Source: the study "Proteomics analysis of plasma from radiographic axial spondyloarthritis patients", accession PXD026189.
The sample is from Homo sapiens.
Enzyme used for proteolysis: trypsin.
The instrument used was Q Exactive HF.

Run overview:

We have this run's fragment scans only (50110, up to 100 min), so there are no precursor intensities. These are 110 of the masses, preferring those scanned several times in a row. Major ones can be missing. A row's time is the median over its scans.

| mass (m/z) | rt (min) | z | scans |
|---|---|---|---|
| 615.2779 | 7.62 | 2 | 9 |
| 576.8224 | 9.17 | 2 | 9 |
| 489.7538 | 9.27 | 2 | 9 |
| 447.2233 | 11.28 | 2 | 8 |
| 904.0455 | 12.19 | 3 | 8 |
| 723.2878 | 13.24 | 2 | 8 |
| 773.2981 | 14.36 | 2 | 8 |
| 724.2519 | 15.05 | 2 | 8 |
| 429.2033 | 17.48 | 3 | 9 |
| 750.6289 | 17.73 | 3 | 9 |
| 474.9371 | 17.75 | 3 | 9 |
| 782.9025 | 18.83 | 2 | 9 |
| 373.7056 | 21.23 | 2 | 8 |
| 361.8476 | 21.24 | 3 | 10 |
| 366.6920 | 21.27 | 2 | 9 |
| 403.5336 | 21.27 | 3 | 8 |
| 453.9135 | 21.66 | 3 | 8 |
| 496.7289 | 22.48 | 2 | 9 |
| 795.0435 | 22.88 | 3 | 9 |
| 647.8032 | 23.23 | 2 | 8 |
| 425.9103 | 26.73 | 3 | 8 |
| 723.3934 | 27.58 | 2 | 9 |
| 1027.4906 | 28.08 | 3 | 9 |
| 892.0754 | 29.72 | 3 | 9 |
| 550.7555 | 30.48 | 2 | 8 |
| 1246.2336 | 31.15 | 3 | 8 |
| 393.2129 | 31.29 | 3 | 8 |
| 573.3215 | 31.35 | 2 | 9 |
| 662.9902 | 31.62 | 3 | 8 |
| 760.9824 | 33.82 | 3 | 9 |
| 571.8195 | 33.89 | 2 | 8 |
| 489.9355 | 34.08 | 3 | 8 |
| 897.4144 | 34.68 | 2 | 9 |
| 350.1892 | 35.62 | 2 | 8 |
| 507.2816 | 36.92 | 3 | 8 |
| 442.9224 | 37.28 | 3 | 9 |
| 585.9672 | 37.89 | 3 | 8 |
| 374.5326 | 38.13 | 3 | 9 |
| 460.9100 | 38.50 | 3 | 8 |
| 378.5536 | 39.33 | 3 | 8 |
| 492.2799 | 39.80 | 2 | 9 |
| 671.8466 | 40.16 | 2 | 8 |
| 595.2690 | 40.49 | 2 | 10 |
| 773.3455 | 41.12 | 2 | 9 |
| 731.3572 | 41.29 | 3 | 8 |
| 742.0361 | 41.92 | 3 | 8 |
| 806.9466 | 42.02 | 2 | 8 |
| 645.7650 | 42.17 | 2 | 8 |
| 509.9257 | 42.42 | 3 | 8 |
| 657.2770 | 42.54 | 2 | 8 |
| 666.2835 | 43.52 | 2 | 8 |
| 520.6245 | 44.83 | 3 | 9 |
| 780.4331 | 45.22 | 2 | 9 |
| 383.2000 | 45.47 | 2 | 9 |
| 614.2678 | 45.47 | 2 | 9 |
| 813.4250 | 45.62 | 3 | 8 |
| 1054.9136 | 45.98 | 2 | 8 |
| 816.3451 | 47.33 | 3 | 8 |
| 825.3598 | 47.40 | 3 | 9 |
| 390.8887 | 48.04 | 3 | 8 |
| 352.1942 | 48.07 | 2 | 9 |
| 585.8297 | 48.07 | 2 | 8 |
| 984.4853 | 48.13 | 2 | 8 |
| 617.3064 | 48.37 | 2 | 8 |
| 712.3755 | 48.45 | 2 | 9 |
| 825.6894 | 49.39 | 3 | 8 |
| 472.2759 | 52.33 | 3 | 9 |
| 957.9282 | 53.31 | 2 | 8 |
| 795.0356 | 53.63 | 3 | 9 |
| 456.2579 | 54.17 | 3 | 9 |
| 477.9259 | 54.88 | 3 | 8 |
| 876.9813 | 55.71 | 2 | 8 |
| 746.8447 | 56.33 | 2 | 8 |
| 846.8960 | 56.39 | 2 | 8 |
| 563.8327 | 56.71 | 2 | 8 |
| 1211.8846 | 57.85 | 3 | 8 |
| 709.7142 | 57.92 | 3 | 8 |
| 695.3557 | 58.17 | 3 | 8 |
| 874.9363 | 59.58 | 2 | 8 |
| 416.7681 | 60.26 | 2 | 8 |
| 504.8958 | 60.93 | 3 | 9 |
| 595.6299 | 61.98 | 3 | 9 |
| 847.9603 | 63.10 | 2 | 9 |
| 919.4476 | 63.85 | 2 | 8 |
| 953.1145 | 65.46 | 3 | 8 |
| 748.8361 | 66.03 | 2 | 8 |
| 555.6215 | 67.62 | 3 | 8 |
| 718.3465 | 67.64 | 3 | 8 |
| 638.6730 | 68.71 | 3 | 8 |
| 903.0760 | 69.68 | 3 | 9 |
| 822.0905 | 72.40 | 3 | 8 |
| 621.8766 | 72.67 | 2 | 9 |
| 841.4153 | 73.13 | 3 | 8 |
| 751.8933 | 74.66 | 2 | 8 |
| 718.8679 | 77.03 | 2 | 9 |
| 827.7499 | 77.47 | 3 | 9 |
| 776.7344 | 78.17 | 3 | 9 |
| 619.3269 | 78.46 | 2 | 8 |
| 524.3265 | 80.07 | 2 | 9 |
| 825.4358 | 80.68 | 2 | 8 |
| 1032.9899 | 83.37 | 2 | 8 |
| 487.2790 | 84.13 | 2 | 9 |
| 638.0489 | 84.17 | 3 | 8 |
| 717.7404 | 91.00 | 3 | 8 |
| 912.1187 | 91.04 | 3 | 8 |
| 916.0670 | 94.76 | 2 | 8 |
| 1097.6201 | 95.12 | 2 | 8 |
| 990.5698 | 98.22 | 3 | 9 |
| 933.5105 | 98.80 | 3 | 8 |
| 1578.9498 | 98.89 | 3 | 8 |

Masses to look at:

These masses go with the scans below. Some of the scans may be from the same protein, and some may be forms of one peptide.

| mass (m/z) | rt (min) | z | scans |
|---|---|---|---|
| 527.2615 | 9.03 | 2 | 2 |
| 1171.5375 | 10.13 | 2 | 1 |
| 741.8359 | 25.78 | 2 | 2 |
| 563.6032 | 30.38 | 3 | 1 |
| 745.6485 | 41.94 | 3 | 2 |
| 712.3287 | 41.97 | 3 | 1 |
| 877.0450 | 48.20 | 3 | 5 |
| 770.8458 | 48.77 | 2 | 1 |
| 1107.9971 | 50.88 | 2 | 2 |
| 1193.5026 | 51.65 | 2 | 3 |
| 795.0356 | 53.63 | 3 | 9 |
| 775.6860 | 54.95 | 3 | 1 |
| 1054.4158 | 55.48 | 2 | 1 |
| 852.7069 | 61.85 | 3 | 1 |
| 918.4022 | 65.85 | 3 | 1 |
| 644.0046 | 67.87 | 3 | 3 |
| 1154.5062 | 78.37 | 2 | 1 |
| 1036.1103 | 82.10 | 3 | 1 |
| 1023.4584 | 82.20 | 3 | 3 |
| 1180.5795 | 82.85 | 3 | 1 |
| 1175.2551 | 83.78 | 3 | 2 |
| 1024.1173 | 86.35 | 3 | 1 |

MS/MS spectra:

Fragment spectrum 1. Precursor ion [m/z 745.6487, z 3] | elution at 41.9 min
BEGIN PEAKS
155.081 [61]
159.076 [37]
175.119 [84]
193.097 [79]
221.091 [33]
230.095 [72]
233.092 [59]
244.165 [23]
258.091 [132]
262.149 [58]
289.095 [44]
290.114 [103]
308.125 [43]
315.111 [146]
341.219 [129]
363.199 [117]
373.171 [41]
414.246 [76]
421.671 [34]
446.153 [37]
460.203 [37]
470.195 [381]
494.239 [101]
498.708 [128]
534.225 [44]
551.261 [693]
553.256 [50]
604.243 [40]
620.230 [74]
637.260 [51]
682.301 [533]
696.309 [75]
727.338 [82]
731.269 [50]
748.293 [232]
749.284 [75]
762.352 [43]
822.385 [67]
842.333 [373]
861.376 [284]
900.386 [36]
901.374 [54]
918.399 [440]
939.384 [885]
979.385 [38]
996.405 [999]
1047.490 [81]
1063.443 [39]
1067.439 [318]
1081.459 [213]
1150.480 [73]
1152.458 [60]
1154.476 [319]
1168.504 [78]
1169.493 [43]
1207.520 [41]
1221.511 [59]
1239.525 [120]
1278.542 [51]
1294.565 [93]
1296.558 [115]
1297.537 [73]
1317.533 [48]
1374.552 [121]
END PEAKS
Sequence: KEDSC(cam)QLGYSAGPC(cam)MGMTSR
ID confidence: 0.99
Matched peaks: 175.119 -> y1 | 262.149 -> y2 | 363.199 -> y3 | 494.239 -> y4 | 551.261 -> y5 | 682.301 -> y6 | 842.333 -> y7 | 421.671 -> y7(2+) | 939.384 -> y8 | 470.195 -> y8(2+) | 996.405 -> y9 | 498.708 -> y9(2+) | 1067.439 -> y10 | 534.225 -> y10(2+) | 1154.476 -> y11 | 1317.533 -> y12 | 1374.552 -> y13 | 373.171 -> b3 | 460.203 -> b4 | 620.230 -> b5 | 748.293 -> b6 | 861.376 -> b7 | 918.399 -> b8 | 1081.459 -> b9 | 1168.504 -> b10 | 1239.525 -> b11 | 1296.558 -> b12 | 979.385 -> y9-17 | 731.269 -> b6-17 | 900.386 -> b8-18 | 901.374 -> b8-17 | 1063.443 -> b9-18 | 1150.480 -> b10-18 | 1221.511 -> b11-18 | 1278.542 -> b12-18 | 155.081 -> int GP | 159.076 -> int SA | 193.097 -> int GY-28 | 221.091 -> int GY | 230.095 -> int PC(cam)-28 | 258.091 -> int PC(cam) | 289.095 -> int C(cam)Q | 290.114 -> int GMT | 308.125 -> int GYS | 315.111 -> int GPC(cam) | 446.153 -> int GPC(cam)M

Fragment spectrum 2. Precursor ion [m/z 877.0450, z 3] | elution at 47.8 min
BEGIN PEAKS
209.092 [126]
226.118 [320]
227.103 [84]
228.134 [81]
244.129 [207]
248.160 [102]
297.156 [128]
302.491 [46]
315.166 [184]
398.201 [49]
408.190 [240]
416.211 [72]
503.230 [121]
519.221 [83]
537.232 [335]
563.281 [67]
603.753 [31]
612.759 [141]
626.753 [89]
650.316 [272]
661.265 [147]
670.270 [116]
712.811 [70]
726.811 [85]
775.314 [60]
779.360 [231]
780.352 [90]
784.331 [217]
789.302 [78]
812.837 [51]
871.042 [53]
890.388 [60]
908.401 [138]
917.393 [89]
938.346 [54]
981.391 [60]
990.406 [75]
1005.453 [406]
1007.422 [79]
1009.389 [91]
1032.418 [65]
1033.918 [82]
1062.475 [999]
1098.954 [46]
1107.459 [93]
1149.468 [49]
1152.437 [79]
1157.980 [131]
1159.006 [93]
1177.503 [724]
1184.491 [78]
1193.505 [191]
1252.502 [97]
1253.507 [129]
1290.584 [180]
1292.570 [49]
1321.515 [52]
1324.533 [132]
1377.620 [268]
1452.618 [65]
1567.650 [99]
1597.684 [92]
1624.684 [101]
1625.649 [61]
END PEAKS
Sequence: DKATFGC(cam)HDGYSLDGPEEIEC(cam)TK
ID confidence: 0.99
Matched peaks: 248.160 -> y2 | 408.190 -> y3 | 537.232 -> y4 | 650.316 -> y5 | 779.360 -> y6 | 908.401 -> y7 | 1005.453 -> y8 | 503.230 -> y8(2+) | 1062.475 -> y9 | 1177.503 -> y10 | 1290.584 -> y11 | 1377.620 -> y12 | 1033.918 -> y18(2+) | 1107.459 -> y19(2+) | 1157.980 -> y20(2+) | 1193.505 -> y21(2+) | 244.129 -> b2 | 315.166 -> b3 | 416.211 -> b4 | 563.281 -> b5 | 917.393 -> b8 | 1032.418 -> b9 | 1252.502 -> b11 | 626.753 -> b11(2+) | 670.270 -> b12(2+) | 1452.618 -> b13 | 726.811 -> b13(2+) | 1567.650 -> b14 | 784.331 -> b14(2+) | 812.837 -> b15(2+) | 990.406 -> b18(2+) | 519.221 -> y4-18 | 890.388 -> y7-18 | 1149.468 -> y20-17(2+) | 1184.491 -> y21-18(2+) | 226.118 -> b2-18 | 227.103 -> b2-17 | 297.156 -> b3-18 | 398.201 -> b4-18 | 1321.515 -> b12-18 | 661.265 -> b12-18(2+) | 775.314 -> b14-18(2+) | 981.391 -> b18-18(2+) | 871.042 -> p-18(3+) | 1253.507 -> b11 M+1

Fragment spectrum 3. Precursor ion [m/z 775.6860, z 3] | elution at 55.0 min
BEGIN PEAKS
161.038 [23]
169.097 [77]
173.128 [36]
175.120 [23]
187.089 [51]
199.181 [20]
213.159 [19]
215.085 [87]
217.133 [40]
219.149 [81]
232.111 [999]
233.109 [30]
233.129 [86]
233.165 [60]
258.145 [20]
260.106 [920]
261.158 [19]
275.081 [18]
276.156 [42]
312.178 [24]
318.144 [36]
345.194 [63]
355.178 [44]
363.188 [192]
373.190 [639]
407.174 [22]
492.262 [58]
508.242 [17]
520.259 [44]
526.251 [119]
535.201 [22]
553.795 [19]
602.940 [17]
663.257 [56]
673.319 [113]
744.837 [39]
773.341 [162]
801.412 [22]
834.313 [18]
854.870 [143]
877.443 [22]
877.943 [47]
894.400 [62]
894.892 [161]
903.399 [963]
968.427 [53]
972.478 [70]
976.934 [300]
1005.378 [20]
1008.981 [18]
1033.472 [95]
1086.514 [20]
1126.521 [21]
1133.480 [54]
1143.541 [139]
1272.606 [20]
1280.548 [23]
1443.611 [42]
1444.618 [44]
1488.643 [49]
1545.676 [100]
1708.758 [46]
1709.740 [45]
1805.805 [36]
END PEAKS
Sequence: C(cam)VLFPYGGC(cam)QGNGNKFYSEK
ID confidence: 0.99
Matched peaks: 276.156 -> y2 | 363.188 -> y3 | 526.251 -> y4 | 673.319 -> y5 | 801.412 -> y6 | 972.478 -> y8 | 1086.514 -> y9 | 1143.541 -> y10 | 1488.643 -> y13 | 744.837 -> y13(2+) | 1545.676 -> y14 | 773.341 -> y14(2+) | 854.870 -> y15(2+) | 1805.805 -> y16 | 903.399 -> y16(2+) | 976.934 -> y17(2+) | 1033.472 -> y18(2+) | 260.106 -> b2 | 373.190 -> b3 | 520.259 -> b4 | 258.145 -> y2-18 | 508.242 -> y4-18 | 1126.521 -> y10-17 | 894.400 -> y16-18(2+) | 894.892 -> y16-17(2+) | 968.427 -> y17-17(2+) | 355.178 -> b3-18 | 232.111 -> a2 | 345.194 -> a3 | 492.262 -> a4 | 213.159 -> int VL | 233.165 -> int LF-28 | 261.158 -> int LF | 275.081 -> int GGC(cam) | 318.144 -> int PYG | 663.257 -> int PYGGC(cam)Q

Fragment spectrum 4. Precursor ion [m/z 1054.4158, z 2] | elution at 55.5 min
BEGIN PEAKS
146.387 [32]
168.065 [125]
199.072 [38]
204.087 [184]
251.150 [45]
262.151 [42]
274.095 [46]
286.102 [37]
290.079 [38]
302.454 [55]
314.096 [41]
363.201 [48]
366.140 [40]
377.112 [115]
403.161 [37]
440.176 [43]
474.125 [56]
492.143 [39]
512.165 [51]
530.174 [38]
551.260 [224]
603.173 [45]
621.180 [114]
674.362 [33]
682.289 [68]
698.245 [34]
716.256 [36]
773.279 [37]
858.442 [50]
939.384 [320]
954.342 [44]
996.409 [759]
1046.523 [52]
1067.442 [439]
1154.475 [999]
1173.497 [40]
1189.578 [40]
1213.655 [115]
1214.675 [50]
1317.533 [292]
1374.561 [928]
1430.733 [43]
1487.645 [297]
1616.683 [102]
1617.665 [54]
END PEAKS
Against scan 1, this peptide measures about 127.11 Da lighter. The peaks in common include scan 1's y3, y5, y8, y9, y10, y11, y12 and y13. Shifted by that mass: scan 1's b6 to 621.180 (b5 here), b9 to 954.342 (b8 here).
Sequence: EDSC(cam)Q(deam)LGYSAGPC(cam)MGMTSR
ID confidence: 0.99
Matched peaks: 262.151 -> y2 | 363.201 -> y3 | 551.260 -> y5 | 939.384 -> y8 | 996.409 -> y9 | 1067.442 -> y10 | 1154.475 -> y11 | 1317.533 -> y12 | 1374.561 -> y13 | 1487.645 -> y14 | 1616.683 -> y15 | 492.143 -> b4 | 621.180 -> b5 | 954.342 -> b8 | 314.096 -> b3-18 | 474.125 -> b4-18 | 603.173 -> b5-18 | 716.256 -> b6-18 | 773.279 -> b7-18 | 290.079 -> int C(cam)Q(deam) | 377.112 -> int SC(cam)Q(deam) | 403.161 -> int C(cam)Q(deam)L

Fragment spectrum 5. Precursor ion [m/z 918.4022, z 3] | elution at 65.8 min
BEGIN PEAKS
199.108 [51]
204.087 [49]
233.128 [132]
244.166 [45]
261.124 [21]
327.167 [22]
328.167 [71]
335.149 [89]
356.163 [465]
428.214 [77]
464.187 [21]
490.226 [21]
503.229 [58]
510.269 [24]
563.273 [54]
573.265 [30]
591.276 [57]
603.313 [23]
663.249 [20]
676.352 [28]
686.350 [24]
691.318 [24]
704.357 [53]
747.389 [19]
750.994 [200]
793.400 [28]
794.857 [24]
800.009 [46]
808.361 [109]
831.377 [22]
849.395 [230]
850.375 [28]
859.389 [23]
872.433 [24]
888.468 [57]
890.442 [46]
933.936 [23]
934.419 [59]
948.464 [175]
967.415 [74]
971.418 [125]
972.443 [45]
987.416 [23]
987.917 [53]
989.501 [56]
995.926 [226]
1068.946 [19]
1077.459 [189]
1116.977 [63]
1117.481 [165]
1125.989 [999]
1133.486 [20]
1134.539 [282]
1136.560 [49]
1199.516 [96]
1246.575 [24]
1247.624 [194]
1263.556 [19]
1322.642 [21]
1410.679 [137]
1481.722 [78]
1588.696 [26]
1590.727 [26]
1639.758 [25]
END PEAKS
Sequence: C(pyrocam)VLFPYGGC(cam)QGNGNKFYSEKEC(cam)R
ID confidence: 0.70
Other possibilities: something else (confidence 0.30)
Matched peaks: 335.149 -> y2 | 464.187 -> y3 | 808.361 -> y6 | 971.418 -> y7 | 1246.575 -> y9 | 1588.696 -> y13 | 794.857 -> y13(2+) | 967.415 -> y16(2+) | 995.926 -> y17(2+) | 1077.459 -> y18(2+) | 1125.989 -> y19(2+) | 1199.516 -> y20(2+) | 800.009 -> y20(3+) | 356.163 -> b3 | 503.229 -> b4 | 850.375 -> y14-17(2+) | 987.416 -> y17-17(2+) | 1068.946 -> y18-17(2+) | 1116.977 -> y19-18(2+) | 1117.481 -> y19-17(2+) | 859.389 -> b8-18 | 328.167 -> a3 | 233.128 -> int PY-28 | 261.124 -> int PY | 663.249 -> int PYGGC(cam)Q | 987.917 -> y17-17(2+) M+1

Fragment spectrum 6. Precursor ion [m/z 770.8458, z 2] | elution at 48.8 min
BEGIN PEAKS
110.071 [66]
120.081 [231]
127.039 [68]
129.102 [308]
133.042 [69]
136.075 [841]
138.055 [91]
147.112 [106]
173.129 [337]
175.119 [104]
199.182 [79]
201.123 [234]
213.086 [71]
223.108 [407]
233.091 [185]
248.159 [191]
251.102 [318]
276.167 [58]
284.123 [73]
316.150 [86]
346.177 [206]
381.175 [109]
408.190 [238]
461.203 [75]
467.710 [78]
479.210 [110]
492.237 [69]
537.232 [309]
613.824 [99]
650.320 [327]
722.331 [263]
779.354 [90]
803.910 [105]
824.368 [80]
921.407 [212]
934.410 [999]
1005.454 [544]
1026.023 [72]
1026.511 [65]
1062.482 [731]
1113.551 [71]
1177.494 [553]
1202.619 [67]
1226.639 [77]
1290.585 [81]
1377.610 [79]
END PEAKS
Against scan 2, the neutral mass is about 1088.44 Da lighter. Recurring here: scan 2's y4, y5, y6, y8, y9, y10, y11 and y12. Shifted by that mass: scan 2's b14 to 479.210 (b4 here).
Sequence: YSLDGPEEIEC(cam)TK
ID confidence: 0.99
Matched peaks: 147.112 -> y1 | 248.159 -> y2 | 408.190 -> y3 | 537.232 -> y4 | 650.320 -> y5 | 779.354 -> y6 | 1005.454 -> y8 | 1062.482 -> y9 | 1177.494 -> y10 | 1290.585 -> y11 | 1377.610 -> y12 | 251.102 -> b2 | 479.210 -> b4 | 129.102 -> y1-18 | 381.175 -> y6-18(2+) | 233.091 -> b2-18 | 346.177 -> b3-18 | 461.203 -> b4-18 | 223.108 -> a2 | 173.129 -> int SL-28 | 201.123 -> int SL | 284.123 -> int GPE | 316.150 -> int SLD | 133.042 -> imm C(cam) | 136.075 -> imm Y

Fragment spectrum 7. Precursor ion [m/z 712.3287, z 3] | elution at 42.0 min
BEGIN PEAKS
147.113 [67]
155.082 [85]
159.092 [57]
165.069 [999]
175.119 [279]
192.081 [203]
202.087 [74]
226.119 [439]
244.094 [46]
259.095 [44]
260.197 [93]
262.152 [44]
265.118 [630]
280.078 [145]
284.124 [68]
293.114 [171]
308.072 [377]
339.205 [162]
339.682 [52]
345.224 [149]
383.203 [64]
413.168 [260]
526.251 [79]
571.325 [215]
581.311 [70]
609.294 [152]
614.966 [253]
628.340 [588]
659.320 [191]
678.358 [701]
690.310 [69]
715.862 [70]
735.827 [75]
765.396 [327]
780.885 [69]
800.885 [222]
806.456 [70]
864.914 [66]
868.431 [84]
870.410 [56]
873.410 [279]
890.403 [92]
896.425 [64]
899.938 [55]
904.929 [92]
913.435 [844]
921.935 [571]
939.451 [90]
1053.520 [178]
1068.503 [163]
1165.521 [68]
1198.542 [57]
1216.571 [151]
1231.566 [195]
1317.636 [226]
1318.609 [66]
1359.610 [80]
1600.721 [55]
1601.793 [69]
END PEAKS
Sequence: YEPGEEITYSC(cam)KPGYVSR
ID confidence: 0.99
Matched peaks: 175.119 -> y1 | 262.152 -> y2 | 581.311 -> y5 | 678.358 -> y6 | 339.682 -> y6(2+) | 806.456 -> y7 | 1053.520 -> y9 | 1216.571 -> y10 | 1317.636 -> y11 | 659.320 -> y11(2+) | 715.862 -> y12(2+) | 873.410 -> y15(2+) | 921.935 -> y16(2+) | 614.966 -> y16(3+) | 293.114 -> b2 | 864.914 -> y15-17(2+) | 913.435 -> y16-17(2+) | 265.118 -> a2 | 155.082 -> int PG | 259.095 -> int EE | 284.124 -> int EPG | 413.168 -> int EPGE | 526.251 -> int PGEEI

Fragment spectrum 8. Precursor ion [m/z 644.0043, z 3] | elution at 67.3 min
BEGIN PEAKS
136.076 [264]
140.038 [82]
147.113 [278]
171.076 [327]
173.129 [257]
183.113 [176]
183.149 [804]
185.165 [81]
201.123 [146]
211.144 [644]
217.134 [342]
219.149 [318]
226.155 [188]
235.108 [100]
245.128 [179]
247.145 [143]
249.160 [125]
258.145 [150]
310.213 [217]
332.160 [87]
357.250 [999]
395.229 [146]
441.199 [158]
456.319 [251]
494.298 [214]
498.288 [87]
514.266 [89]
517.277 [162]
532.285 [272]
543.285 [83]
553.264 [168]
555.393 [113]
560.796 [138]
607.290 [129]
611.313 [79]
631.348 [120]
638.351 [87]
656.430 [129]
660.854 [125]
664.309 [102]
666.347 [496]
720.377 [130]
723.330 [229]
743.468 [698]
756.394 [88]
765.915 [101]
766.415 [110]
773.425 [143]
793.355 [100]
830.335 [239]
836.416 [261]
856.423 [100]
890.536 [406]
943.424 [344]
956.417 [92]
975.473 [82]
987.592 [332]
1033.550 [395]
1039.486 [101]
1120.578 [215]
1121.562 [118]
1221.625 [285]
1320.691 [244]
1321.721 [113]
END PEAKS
Sequence: TC(cam)P(ox)KPDDLPFSTVVPLK
ID confidence: 0.35
Other possibilities: TC(cam)PKP(ox)DDLPFSTVVPLK (confidence 0.35); something else (confidence 0.30)
Matched peaks for the first candidate: 147.113 -> y1 | 357.250 -> y3 | 456.319 -> y4 | 555.393 -> y5 | 656.430 -> y6 | 743.468 -> y7 | 890.536 -> y8 | 987.592 -> y9 | 494.298 -> y9(2+) | 830.335 -> b7 | 943.424 -> b8 | 310.213 -> int VPL | 332.160 -> int PFS | 441.199 -> int PDDL | 631.348 -> int PFSTVV

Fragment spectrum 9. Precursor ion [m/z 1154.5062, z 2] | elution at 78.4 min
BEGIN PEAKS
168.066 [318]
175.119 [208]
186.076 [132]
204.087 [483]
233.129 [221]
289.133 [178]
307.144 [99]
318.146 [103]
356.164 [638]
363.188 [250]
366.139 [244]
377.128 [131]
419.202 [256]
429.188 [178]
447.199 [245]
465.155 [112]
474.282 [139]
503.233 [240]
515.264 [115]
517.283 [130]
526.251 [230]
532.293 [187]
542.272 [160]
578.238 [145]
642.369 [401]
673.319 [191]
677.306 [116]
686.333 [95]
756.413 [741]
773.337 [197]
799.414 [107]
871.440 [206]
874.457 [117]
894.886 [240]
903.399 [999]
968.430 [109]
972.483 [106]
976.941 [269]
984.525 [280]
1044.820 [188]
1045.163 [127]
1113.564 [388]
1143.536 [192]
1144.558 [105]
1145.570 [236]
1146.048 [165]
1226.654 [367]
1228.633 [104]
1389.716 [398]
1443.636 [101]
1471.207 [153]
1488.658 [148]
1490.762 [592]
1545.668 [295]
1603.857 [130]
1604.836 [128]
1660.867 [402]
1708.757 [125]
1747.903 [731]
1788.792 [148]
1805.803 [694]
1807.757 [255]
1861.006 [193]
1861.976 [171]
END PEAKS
Sequence: unassigned

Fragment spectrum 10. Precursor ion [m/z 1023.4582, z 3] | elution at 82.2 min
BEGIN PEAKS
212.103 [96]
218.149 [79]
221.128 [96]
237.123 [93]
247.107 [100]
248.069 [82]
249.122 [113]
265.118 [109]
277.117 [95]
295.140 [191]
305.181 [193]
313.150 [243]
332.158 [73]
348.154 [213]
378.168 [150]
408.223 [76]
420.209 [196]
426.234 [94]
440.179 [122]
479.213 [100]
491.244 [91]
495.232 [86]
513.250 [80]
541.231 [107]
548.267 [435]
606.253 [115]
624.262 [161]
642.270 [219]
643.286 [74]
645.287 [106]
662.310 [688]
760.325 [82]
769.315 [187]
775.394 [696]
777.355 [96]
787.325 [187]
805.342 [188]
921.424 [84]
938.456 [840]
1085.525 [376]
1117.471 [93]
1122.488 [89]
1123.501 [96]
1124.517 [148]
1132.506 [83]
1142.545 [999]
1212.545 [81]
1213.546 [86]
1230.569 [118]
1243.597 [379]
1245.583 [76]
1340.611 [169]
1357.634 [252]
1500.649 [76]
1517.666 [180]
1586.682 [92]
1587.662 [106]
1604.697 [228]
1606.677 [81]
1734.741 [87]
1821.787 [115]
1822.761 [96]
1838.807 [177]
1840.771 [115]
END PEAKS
Sequence: YTTFEYPNTISFSC(cam)NTGFYLNGADSAK
ID confidence: 0.99
Matched peaks: 218.149 -> y2 | 305.181 -> y3 | 420.209 -> y4 | 491.244 -> y5 | 548.267 -> y6 | 662.310 -> y7 | 775.394 -> y8 | 938.456 -> y9 | 1085.525 -> y10 | 1142.545 -> y11 | 1243.597 -> y12 | 1357.634 -> y13 | 1517.666 -> y14 | 1604.697 -> y15 | 1838.807 -> y17 | 1132.506 -> y21(2+) | 265.118 -> b2 | 642.270 -> b5 | 805.342 -> b6 | 1117.471 -> b9 | 1230.569 -> b10 | 645.287 -> y7-17 | 921.424 -> y9-17 | 1340.611 -> y13-17 | 1500.649 -> y14-17 | 1586.682 -> y15-18 | 1587.662 -> y15-17 | 1734.741 -> y16-17 | 1821.787 -> y17-17 | 1123.501 -> y21-18(2+) | 247.107 -> b2-18 | 348.154 -> b3-18 | 624.262 -> b5-18 | 787.325 -> b6-18 | 1212.545 -> b10-18 | 1213.546 -> b10-17 | 237.123 -> a2 | 212.103 -> int PN | 221.128 -> int TF-28 | 248.069 -> int SC(cam) | 249.122 -> int TF | 277.117 -> int FE | 295.140 -> int PNT-18 | 313.150 -> int PNT | 378.168 -> int TFE | 426.234 -> int PNTI | 440.179 -> int FEY | 479.213 -> int TTFE | 541.231 -> int TFEY

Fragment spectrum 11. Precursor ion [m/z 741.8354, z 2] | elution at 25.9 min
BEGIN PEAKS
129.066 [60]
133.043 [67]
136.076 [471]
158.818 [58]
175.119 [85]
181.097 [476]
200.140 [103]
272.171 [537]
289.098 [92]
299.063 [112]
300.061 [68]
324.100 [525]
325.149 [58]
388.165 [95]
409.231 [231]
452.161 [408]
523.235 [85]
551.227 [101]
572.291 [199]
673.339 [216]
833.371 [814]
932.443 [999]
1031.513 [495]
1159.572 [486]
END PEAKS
Sequence: YC(cam)QVVC(cam)TYHPR
ID confidence: 0.99
Matched peaks: 175.119 -> y1 | 272.171 -> y2 | 409.231 -> y3 | 572.291 -> y4 | 673.339 -> y5 | 833.371 -> y6 | 932.443 -> y7 | 1031.513 -> y8 | 1159.572 -> y9 | 324.100 -> b2 | 452.161 -> b3 | 551.227 -> b4 | 523.235 -> a4 | 289.098 -> int C(cam)Q | 388.165 -> int C(cam)QV | 133.043 -> imm C(cam) | 136.076 -> imm Y

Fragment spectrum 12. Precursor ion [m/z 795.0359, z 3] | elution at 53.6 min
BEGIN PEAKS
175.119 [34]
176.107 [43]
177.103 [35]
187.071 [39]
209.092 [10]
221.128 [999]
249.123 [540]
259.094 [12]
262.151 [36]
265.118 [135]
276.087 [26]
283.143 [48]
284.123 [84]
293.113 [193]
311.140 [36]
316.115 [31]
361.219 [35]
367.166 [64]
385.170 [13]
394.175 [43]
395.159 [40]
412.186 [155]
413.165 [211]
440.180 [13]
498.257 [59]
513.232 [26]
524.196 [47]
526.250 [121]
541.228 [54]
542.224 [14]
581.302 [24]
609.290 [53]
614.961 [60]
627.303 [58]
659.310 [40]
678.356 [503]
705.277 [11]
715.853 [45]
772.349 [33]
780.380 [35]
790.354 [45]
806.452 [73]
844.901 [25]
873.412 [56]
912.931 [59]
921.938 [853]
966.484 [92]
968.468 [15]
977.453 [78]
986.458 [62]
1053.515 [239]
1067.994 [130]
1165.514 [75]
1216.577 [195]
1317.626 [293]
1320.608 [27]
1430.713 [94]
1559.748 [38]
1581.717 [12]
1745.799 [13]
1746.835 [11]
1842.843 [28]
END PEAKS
Compared with scan 7, the neutral mass is about 248.12 Da heavier. Recurring here: scan 7's y7, y9, y10, y11, y11(2+), y12(2+), y15(2+) and y16(2+). Moved by the same mass: that scan's b2 to 541.228 (b4 here).
Sequence: TFYEPGEEITYSC(cam)KPGYVSR
ID confidence: 0.99
Matched peaks: 175.119 -> y1 | 262.151 -> y2 | 361.219 -> y3 | 581.302 -> y5 | 678.356 -> y6 | 806.452 -> y7 | 966.484 -> y8 | 1053.515 -> y9 | 1216.577 -> y10 | 1317.626 -> y11 | 659.310 -> y11(2+) | 1430.713 -> y12 | 715.853 -> y12(2+) | 1559.748 -> y13 | 780.380 -> y13(2+) | 844.901 -> y14(2+) | 873.412 -> y15(2+) | 921.938 -> y16(2+) | 986.458 -> y17(2+) | 1067.994 -> y18(2+) | 249.123 -> b2 | 412.186 -> b3 | 541.228 -> b4 | 912.931 -> y16-18(2+) | 977.453 -> y17-18(2+) | 394.175 -> b3-18 | 221.128 -> a2 | 513.232 -> a4 | 187.071 -> int GE | 259.094 -> int EE | 265.118 -> int TY | 283.143 -> int FY-28 | 284.123 -> int EPG | 293.113 -> int YE | 311.140 -> int FY | 316.115 -> int GEE | 413.165 -> int EPGE | 440.180 -> int FYE | 526.250 -> int PGEEI | 627.303 -> int PGEEIT

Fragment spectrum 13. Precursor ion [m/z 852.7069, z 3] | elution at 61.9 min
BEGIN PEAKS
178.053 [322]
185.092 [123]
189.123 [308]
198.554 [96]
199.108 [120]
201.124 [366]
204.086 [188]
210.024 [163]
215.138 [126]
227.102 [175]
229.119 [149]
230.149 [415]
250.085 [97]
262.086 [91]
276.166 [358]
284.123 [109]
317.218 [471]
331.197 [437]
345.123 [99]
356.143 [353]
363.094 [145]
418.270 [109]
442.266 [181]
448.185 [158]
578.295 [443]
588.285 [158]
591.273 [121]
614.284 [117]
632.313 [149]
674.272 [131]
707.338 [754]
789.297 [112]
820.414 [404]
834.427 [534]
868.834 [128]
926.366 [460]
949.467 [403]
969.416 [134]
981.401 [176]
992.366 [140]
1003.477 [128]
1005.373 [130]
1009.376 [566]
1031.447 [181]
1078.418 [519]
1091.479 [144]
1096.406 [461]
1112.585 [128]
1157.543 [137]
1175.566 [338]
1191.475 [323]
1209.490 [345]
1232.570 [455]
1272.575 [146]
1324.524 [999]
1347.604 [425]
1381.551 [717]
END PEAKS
Sequence: ATFGC(cam)HDGYSLDGPEEIEC(cam)TKLG
ID confidence: 0.99
Matched peaks: 189.123 -> y2 | 317.218 -> y3 | 418.270 -> y4 | 578.295 -> y5 | 707.338 -> y6 | 820.414 -> y7 | 949.467 -> y8 | 1175.566 -> y10 | 588.285 -> y10(2+) | 1232.570 -> y11 | 1347.604 -> y12 | 674.272 -> b6 | 789.297 -> b7 | 1009.376 -> b9 | 1096.406 -> b10 | 1209.490 -> b11 | 1324.524 -> b12 | 1381.551 -> b13 | 868.834 -> b16(2+) | 201.124 -> y4-17(2+) | 1157.543 -> y10-18 | 1078.418 -> b10-18 | 1191.475 -> b11-18 | 199.108 -> int PE-28 | 227.102 -> int PE | 229.119 -> int LD | 230.149 -> int TK | 262.086 -> int C(cam)T | 284.123 -> int GPE | 356.143 -> int PEE

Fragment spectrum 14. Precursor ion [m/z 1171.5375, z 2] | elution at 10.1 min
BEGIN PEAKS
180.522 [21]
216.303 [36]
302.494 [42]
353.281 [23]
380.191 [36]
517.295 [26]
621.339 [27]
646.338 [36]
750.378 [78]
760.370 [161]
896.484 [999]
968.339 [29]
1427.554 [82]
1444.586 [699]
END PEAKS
Sequence: none found

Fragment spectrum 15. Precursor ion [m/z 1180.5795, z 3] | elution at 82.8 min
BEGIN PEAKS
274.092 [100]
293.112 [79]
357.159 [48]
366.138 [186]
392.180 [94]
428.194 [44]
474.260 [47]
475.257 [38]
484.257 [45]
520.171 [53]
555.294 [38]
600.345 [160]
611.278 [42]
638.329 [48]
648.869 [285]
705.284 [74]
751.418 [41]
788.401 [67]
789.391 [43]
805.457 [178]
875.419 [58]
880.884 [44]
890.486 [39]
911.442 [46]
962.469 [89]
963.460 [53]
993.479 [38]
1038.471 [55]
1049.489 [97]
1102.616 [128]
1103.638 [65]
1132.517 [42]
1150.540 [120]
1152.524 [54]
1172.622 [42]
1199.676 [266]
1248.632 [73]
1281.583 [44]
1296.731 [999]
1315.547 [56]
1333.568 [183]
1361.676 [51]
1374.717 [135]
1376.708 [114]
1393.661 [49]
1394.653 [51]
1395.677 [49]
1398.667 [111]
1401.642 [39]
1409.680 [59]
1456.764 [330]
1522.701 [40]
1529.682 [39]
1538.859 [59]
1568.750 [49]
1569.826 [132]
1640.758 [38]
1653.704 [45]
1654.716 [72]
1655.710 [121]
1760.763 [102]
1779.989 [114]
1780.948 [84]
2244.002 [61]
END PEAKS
Sequence: C(cam)TEEGKW(ox)SPELPVC(cam)APIIC(cam)PPPSIPTFATLR
ID confidence: 0.35
Other possibilities: something else (confidence 0.65)
Matched peaks: 805.457 -> y7 | 1102.616 -> y10 | 1199.676 -> y11 | 600.345 -> y11(2+) | 1296.731 -> y12 | 648.869 -> y12(2+) | 1456.764 -> y13 | 1569.826 -> y14 | 1779.989 -> y16 | 890.486 -> y16(2+) | 520.171 -> b4 | 705.284 -> b6 | 1333.568 -> b11 | 1529.682 -> b13 | 1760.763 -> b15 | 880.884 -> b15(2+) | 2244.002 -> b19 | 1315.547 -> b11-18 | 357.159 -> int PVC(cam) | 428.194 -> int PVC(cam)A | 484.257 -> int PIIC(cam) | 638.329 -> int PVC(cam)API

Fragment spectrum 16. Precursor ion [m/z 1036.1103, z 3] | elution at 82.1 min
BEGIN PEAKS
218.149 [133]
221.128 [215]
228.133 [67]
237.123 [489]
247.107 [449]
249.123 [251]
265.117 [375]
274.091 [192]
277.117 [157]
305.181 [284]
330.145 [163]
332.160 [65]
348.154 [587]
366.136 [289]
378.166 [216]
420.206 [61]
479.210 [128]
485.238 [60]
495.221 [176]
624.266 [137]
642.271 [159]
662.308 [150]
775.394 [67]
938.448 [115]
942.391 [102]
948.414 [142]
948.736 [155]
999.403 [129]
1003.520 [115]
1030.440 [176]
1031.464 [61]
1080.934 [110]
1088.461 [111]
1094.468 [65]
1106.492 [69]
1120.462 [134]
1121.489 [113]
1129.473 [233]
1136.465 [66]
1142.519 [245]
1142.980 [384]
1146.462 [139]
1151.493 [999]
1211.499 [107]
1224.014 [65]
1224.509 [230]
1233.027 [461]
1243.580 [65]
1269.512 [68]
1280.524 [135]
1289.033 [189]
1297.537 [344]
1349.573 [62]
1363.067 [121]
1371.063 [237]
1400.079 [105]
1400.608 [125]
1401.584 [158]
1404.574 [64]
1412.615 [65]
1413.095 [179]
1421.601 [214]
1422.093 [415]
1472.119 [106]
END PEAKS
Sequence: unassigned

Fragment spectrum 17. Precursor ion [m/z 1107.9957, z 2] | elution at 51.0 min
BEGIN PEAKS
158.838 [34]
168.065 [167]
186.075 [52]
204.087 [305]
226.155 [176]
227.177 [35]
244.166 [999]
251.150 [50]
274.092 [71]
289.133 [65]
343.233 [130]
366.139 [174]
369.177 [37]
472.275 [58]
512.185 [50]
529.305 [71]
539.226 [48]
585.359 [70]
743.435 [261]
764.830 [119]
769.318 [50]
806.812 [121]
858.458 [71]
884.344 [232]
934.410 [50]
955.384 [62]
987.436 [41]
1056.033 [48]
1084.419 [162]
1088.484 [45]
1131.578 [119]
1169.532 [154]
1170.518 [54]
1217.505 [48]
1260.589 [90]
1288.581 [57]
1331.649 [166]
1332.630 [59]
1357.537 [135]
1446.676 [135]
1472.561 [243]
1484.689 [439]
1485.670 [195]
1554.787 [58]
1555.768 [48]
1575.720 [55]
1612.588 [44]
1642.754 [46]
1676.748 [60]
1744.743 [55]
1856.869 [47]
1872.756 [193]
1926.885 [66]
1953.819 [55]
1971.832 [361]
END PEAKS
Sequence: KC(cam)SYTEDAQ(deam)C(cam)IDGTIEVPK
ID confidence: 0.99
Matched peaks: 244.166 -> y2 | 343.233 -> y3 | 472.275 -> y4 | 585.359 -> y5 | 743.435 -> y7 | 858.458 -> y8 | 1131.578 -> y10 | 1331.649 -> y12 | 1446.676 -> y13 | 1575.720 -> y14 | 1676.748 -> y15 | 289.133 -> b2 | 539.226 -> b4 | 769.318 -> b6 | 884.344 -> b7 | 955.384 -> b8 | 1084.419 -> b9 | 1357.537 -> b11 | 1472.561 -> b12 | 1872.756 -> b16 | 1971.832 -> b17 | 226.155 -> y2-18 | 806.812 -> b14-18(2+) | 1953.819 -> b17-18

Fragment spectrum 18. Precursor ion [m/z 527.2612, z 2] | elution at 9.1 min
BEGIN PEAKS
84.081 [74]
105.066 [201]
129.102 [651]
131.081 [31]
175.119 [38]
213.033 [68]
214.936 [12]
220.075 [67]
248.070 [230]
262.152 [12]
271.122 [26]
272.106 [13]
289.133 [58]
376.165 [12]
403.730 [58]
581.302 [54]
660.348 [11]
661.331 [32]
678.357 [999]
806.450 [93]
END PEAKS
Relative to scan 7, the neutral mass is about 1081.46 Da lighter. Recurring here: scan 7's y1, y2, y5, y6 and y7.
Sequence: SC(cam)KPGYVSR
ID confidence: 0.99
Matched peaks: 175.119 -> y1 | 262.152 -> y2 | 581.302 -> y5 | 678.357 -> y6 | 806.450 -> y7 | 403.730 -> y7(2+) | 248.070 -> b2 | 376.165 -> b3 | 660.348 -> y6-18 | 661.331 -> y6-17 | 220.075 -> a2 | 289.133 -> int C(cam)K | 84.081 -> imm K-17

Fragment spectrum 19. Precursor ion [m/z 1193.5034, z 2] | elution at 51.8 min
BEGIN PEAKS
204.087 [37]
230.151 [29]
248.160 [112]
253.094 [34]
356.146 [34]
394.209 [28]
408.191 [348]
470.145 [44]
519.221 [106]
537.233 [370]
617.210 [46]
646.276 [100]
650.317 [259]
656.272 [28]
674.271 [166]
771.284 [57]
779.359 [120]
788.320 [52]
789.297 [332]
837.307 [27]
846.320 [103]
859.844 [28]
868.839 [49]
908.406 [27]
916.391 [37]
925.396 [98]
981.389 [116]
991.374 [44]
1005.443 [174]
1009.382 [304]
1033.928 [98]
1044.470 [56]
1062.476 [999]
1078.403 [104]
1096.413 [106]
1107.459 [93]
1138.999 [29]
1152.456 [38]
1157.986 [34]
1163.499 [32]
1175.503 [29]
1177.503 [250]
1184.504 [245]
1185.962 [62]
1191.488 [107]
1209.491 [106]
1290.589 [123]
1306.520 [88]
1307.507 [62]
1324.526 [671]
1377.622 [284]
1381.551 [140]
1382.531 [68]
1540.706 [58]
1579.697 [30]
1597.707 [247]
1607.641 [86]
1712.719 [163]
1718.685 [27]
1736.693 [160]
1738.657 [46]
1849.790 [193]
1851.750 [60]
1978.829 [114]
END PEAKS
Against scan 13, the neutral mass is about 170.11 Da lighter. The peaks in common include scan 13's b6, b7, b9, b10, b11, b12, b13 and b16(2+). Moved by the same mass: scan 13's y4 to 248.160 (y2 here), y5 to 408.191 (y3 here), y6 to 537.233 (y4 here), y7 to 650.317 (y5 here), y8 to 779.359 (y6 here).
Sequence: ATFGC(cam)HDGYSLDGPEEIEC(cam)TK
ID confidence: 0.99
Matched peaks: 248.160 -> y2 | 408.191 -> y3 | 537.233 -> y4 | 650.317 -> y5 | 779.359 -> y6 | 908.406 -> y7 | 1062.476 -> y9 | 1177.503 -> y10 | 1290.589 -> y11 | 1377.622 -> y12 | 1597.707 -> y14 | 1712.719 -> y15 | 1033.928 -> y18(2+) | 1107.459 -> y19(2+) | 1157.986 -> y20(2+) | 674.271 -> b6 | 789.297 -> b7 | 846.320 -> b8 | 1009.382 -> b9 | 1096.413 -> b10 | 1209.491 -> b11 | 1324.526 -> b12 | 1381.551 -> b13 | 1607.641 -> b15 | 1736.693 -> b16 | 868.839 -> b16(2+) | 925.396 -> b17(2+) | 1978.829 -> b18 | 230.151 -> y2-18 | 519.221 -> y4-18 | 1044.470 -> y9-18 | 1579.697 -> y14-18 | 771.284 -> b7-18 | 991.374 -> b9-18 | 1078.403 -> b10-18 | 1191.488 -> b11-18 | 1306.520 -> b12-18 | 1718.685 -> b16-18 | 859.844 -> b16-18(2+) | 916.391 -> b17-18(2+) | 646.276 -> a6 | 981.389 -> a9 | 1184.504 -> p-18(2+) | 253.094 -> int HD | 356.146 -> int PEE | 470.145 -> int GC(cam)HD

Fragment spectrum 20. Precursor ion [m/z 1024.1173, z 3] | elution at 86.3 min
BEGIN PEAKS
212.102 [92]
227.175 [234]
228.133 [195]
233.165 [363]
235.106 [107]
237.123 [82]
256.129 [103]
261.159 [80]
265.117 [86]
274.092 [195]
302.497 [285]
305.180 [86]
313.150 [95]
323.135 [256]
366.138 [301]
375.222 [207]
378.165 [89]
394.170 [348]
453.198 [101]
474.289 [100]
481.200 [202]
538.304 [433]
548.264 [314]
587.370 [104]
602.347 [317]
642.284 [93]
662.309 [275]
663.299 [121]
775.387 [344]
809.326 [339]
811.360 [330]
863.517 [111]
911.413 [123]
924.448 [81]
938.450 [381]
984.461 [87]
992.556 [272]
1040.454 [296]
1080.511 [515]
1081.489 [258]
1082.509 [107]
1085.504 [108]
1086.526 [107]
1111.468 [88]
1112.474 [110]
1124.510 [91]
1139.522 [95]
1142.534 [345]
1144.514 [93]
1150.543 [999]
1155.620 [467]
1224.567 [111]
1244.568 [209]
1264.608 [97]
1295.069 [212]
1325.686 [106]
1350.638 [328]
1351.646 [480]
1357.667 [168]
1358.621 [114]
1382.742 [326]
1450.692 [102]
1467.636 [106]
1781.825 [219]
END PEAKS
Sequence: YTTFEYPN(deam)TISFSC(cam)N(deam)TGFYLNGADSAK
ID confidence: 0.50
Other possibilities: YTTFEYPNTISFSC(cam)N(deam)TGFYLNGADSAK isolated at M+1 (confidence 0.30); something else (confidence 0.20)
Matched peaks for the first candidate: 305.180 -> y3 | 548.264 -> y6 | 662.309 -> y7 | 775.387 -> y8 | 938.450 -> y9 | 1085.504 -> y10 | 1142.534 -> y11 | 1358.621 -> y13 | 265.117 -> b2 | 642.284 -> b5 | 1124.510 -> y11-18 | 237.123 -> a2

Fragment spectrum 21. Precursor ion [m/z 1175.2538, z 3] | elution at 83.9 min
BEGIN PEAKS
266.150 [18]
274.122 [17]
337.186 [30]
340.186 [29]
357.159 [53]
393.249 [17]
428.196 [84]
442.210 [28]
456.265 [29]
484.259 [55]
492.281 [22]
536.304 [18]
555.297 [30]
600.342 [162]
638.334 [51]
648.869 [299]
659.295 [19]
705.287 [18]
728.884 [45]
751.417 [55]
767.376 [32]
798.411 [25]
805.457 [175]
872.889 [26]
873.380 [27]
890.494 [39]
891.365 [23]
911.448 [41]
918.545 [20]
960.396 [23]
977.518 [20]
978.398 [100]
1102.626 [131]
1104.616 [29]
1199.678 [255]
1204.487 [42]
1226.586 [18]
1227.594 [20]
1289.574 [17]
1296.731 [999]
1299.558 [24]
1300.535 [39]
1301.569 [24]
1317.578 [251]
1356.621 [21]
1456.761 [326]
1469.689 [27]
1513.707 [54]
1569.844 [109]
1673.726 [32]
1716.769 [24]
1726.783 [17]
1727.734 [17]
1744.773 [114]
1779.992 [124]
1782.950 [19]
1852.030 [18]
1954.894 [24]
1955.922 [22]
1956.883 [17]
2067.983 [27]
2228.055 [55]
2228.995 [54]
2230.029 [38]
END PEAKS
Sequence: C(cam)TEEGKWSPELPVC(cam)APIIC(cam)PPPSIPTFATLR
ID confidence: 0.99
Matched peaks: 805.457 -> y7 | 918.545 -> y8 | 1102.626 -> y10 | 1199.678 -> y11 | 600.342 -> y11(2+) | 1296.731 -> y12 | 648.869 -> y12(2+) | 1456.761 -> y13 | 728.884 -> y13(2+) | 1569.844 -> y14 | 1779.992 -> y16 | 890.494 -> y16(2+) | 705.287 -> b6 | 891.365 -> b7 | 978.398 -> b8 | 1204.487 -> b10 | 1317.578 -> b11 | 659.295 -> b11(2+) | 1513.707 -> b13 | 1673.726 -> b14 | 1744.773 -> b15 | 872.889 -> b15(2+) | 1954.894 -> b17 | 2067.983 -> b18 | 960.396 -> b8-18 | 1299.558 -> b11-18 | 1727.734 -> b15-17 | 1716.769 -> a15 | 274.122 -> int IC(cam) | 340.186 -> int PEL | 357.159 -> int PVC(cam) | 428.196 -> int PVC(cam)A | 442.210 -> int C(cam)API | 484.259 -> int PIIC(cam) | 492.281 -> int PPPSI | 536.304 -> int PELPV | 638.334 -> int PVC(cam)API

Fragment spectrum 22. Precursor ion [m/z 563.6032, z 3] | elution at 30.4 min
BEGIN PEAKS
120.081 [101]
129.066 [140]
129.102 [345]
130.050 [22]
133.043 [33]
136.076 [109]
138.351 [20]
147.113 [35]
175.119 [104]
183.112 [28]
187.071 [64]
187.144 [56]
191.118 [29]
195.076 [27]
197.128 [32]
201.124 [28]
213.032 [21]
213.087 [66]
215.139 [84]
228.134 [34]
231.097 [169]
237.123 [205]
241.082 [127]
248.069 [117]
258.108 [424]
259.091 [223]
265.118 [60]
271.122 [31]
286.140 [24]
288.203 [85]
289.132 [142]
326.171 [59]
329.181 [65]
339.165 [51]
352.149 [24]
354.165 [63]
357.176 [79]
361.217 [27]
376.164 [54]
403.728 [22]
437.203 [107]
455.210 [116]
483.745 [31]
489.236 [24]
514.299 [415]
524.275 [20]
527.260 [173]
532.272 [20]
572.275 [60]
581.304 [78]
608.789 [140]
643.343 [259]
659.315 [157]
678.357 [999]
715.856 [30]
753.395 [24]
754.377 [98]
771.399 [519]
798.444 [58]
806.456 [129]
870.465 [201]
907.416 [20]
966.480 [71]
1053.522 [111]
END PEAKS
Compared with scan 7, the neutral mass is about 446.18 Da lighter. The peaks in common include that scan's y1, y5, y6, y7, y9, y11(2+) and y12(2+).
Sequence: EEITYSC(cam)KPGYVSR
ID confidence: 0.99
Matched peaks: 175.119 -> y1 | 361.217 -> y3 | 524.275 -> y4 | 581.304 -> y5 | 678.357 -> y6 | 806.456 -> y7 | 403.728 -> y7(2+) | 966.480 -> y8 | 483.745 -> y8(2+) | 1053.522 -> y9 | 527.260 -> y9(2+) | 608.789 -> y10(2+) | 659.315 -> y11(2+) | 715.856 -> y12(2+) | 259.091 -> b2 | 241.082 -> b2-18 | 354.165 -> b3-18 | 455.210 -> b4-18 | 231.097 -> a2 | 352.149 -> int TYS | 376.164 -> int SC(cam)K | 133.043 -> imm C(cam) | 136.076 -> imm Y

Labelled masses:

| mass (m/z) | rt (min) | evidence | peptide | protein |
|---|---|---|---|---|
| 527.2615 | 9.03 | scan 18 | SC(cam)KPGYVSR | APOH |
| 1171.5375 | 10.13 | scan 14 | not assigned | - |
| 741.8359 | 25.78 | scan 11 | YC(cam)QVVC(cam)TYHPR | F11 |
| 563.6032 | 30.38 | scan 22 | EEITYSC(cam)KPGYVSR | APOH |
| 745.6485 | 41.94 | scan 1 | KEDSC(cam)QLGYSAGPC(cam)MGMTSR | AMBP |
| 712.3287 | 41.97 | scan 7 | YEPGEEITYSC(cam)KPGYVSR | APOH |
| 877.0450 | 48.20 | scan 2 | DKATFGC(cam)HDGYSLDGPEEIEC(cam)TK | APOH |
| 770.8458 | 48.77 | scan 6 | YSLDGPEEIEC(cam)TK | APOH |
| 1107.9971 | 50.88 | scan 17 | KC(cam)SYTEDAQ(deam)C(cam)IDGTIEVPK | APOH |
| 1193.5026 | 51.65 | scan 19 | ATFGC(cam)HDGYSLDGPEEIEC(cam)TK | APOH |
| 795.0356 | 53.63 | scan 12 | TFYEPGEEITYSC(cam)KPGYVSR | APOH |
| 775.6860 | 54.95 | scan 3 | C(cam)VLFPYGGC(cam)QGNGNKFYSEK | AMBP |
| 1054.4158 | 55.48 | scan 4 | EDSC(cam)Q(deam)LGYSAGPC(cam)MGMTSR | AMBP |
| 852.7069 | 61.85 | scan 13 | ATFGC(cam)HDGYSLDGPEEIEC(cam)TKLG | APOH |
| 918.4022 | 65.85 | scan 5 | C(pyrocam)VLFPYGGC(cam)QGNGNKFYSEKEC(cam)R (uncertain) | AMBP, if the peptide is right |
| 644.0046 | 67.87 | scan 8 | TC(cam)P(ox)KPDDLPFSTVVPLK (only a guess) | APOH, if the peptide is right |
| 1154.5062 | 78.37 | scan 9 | not assigned | - |
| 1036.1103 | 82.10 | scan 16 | not assigned | - |
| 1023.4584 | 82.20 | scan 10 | YTTFEYPNTISFSC(cam)NTGFYLNGADSAK | APOH |
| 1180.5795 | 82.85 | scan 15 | C(cam)TEEGKW(ox)SPELPVC(cam)APIIC(cam)PPPSIPTFATLR (only a guess) | APOH, if the peptide is right |
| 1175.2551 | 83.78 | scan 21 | C(cam)TEEGKWSPELPVC(cam)APIIC(cam)PPPSIPTFATLR | APOH |
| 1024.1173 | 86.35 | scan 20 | YTTFEYPN(deam)TISFSC(cam)N(deam)TGFYLNGADSAK (only a guess) | APOH, if the peptide is right |

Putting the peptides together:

- Scans 1, 3 and 4: 3 peptides of Protein AMBP (AMBP, P02760). These scans cover residues 227-246 and 312-331 of its 352 residues. Scan 5 may belong here too.
- Scans 2, 6, 7, 10, 12, 13, 17, 18, 19, 21 and 22: 11 peptides of Beta-2-glycoprotein 1 (APOH, P02749). These scans cover residues 39-58, 97-154, 228-252 and 306-324 of its 345 residues. Scans 8, 15 and 20 may belong here too.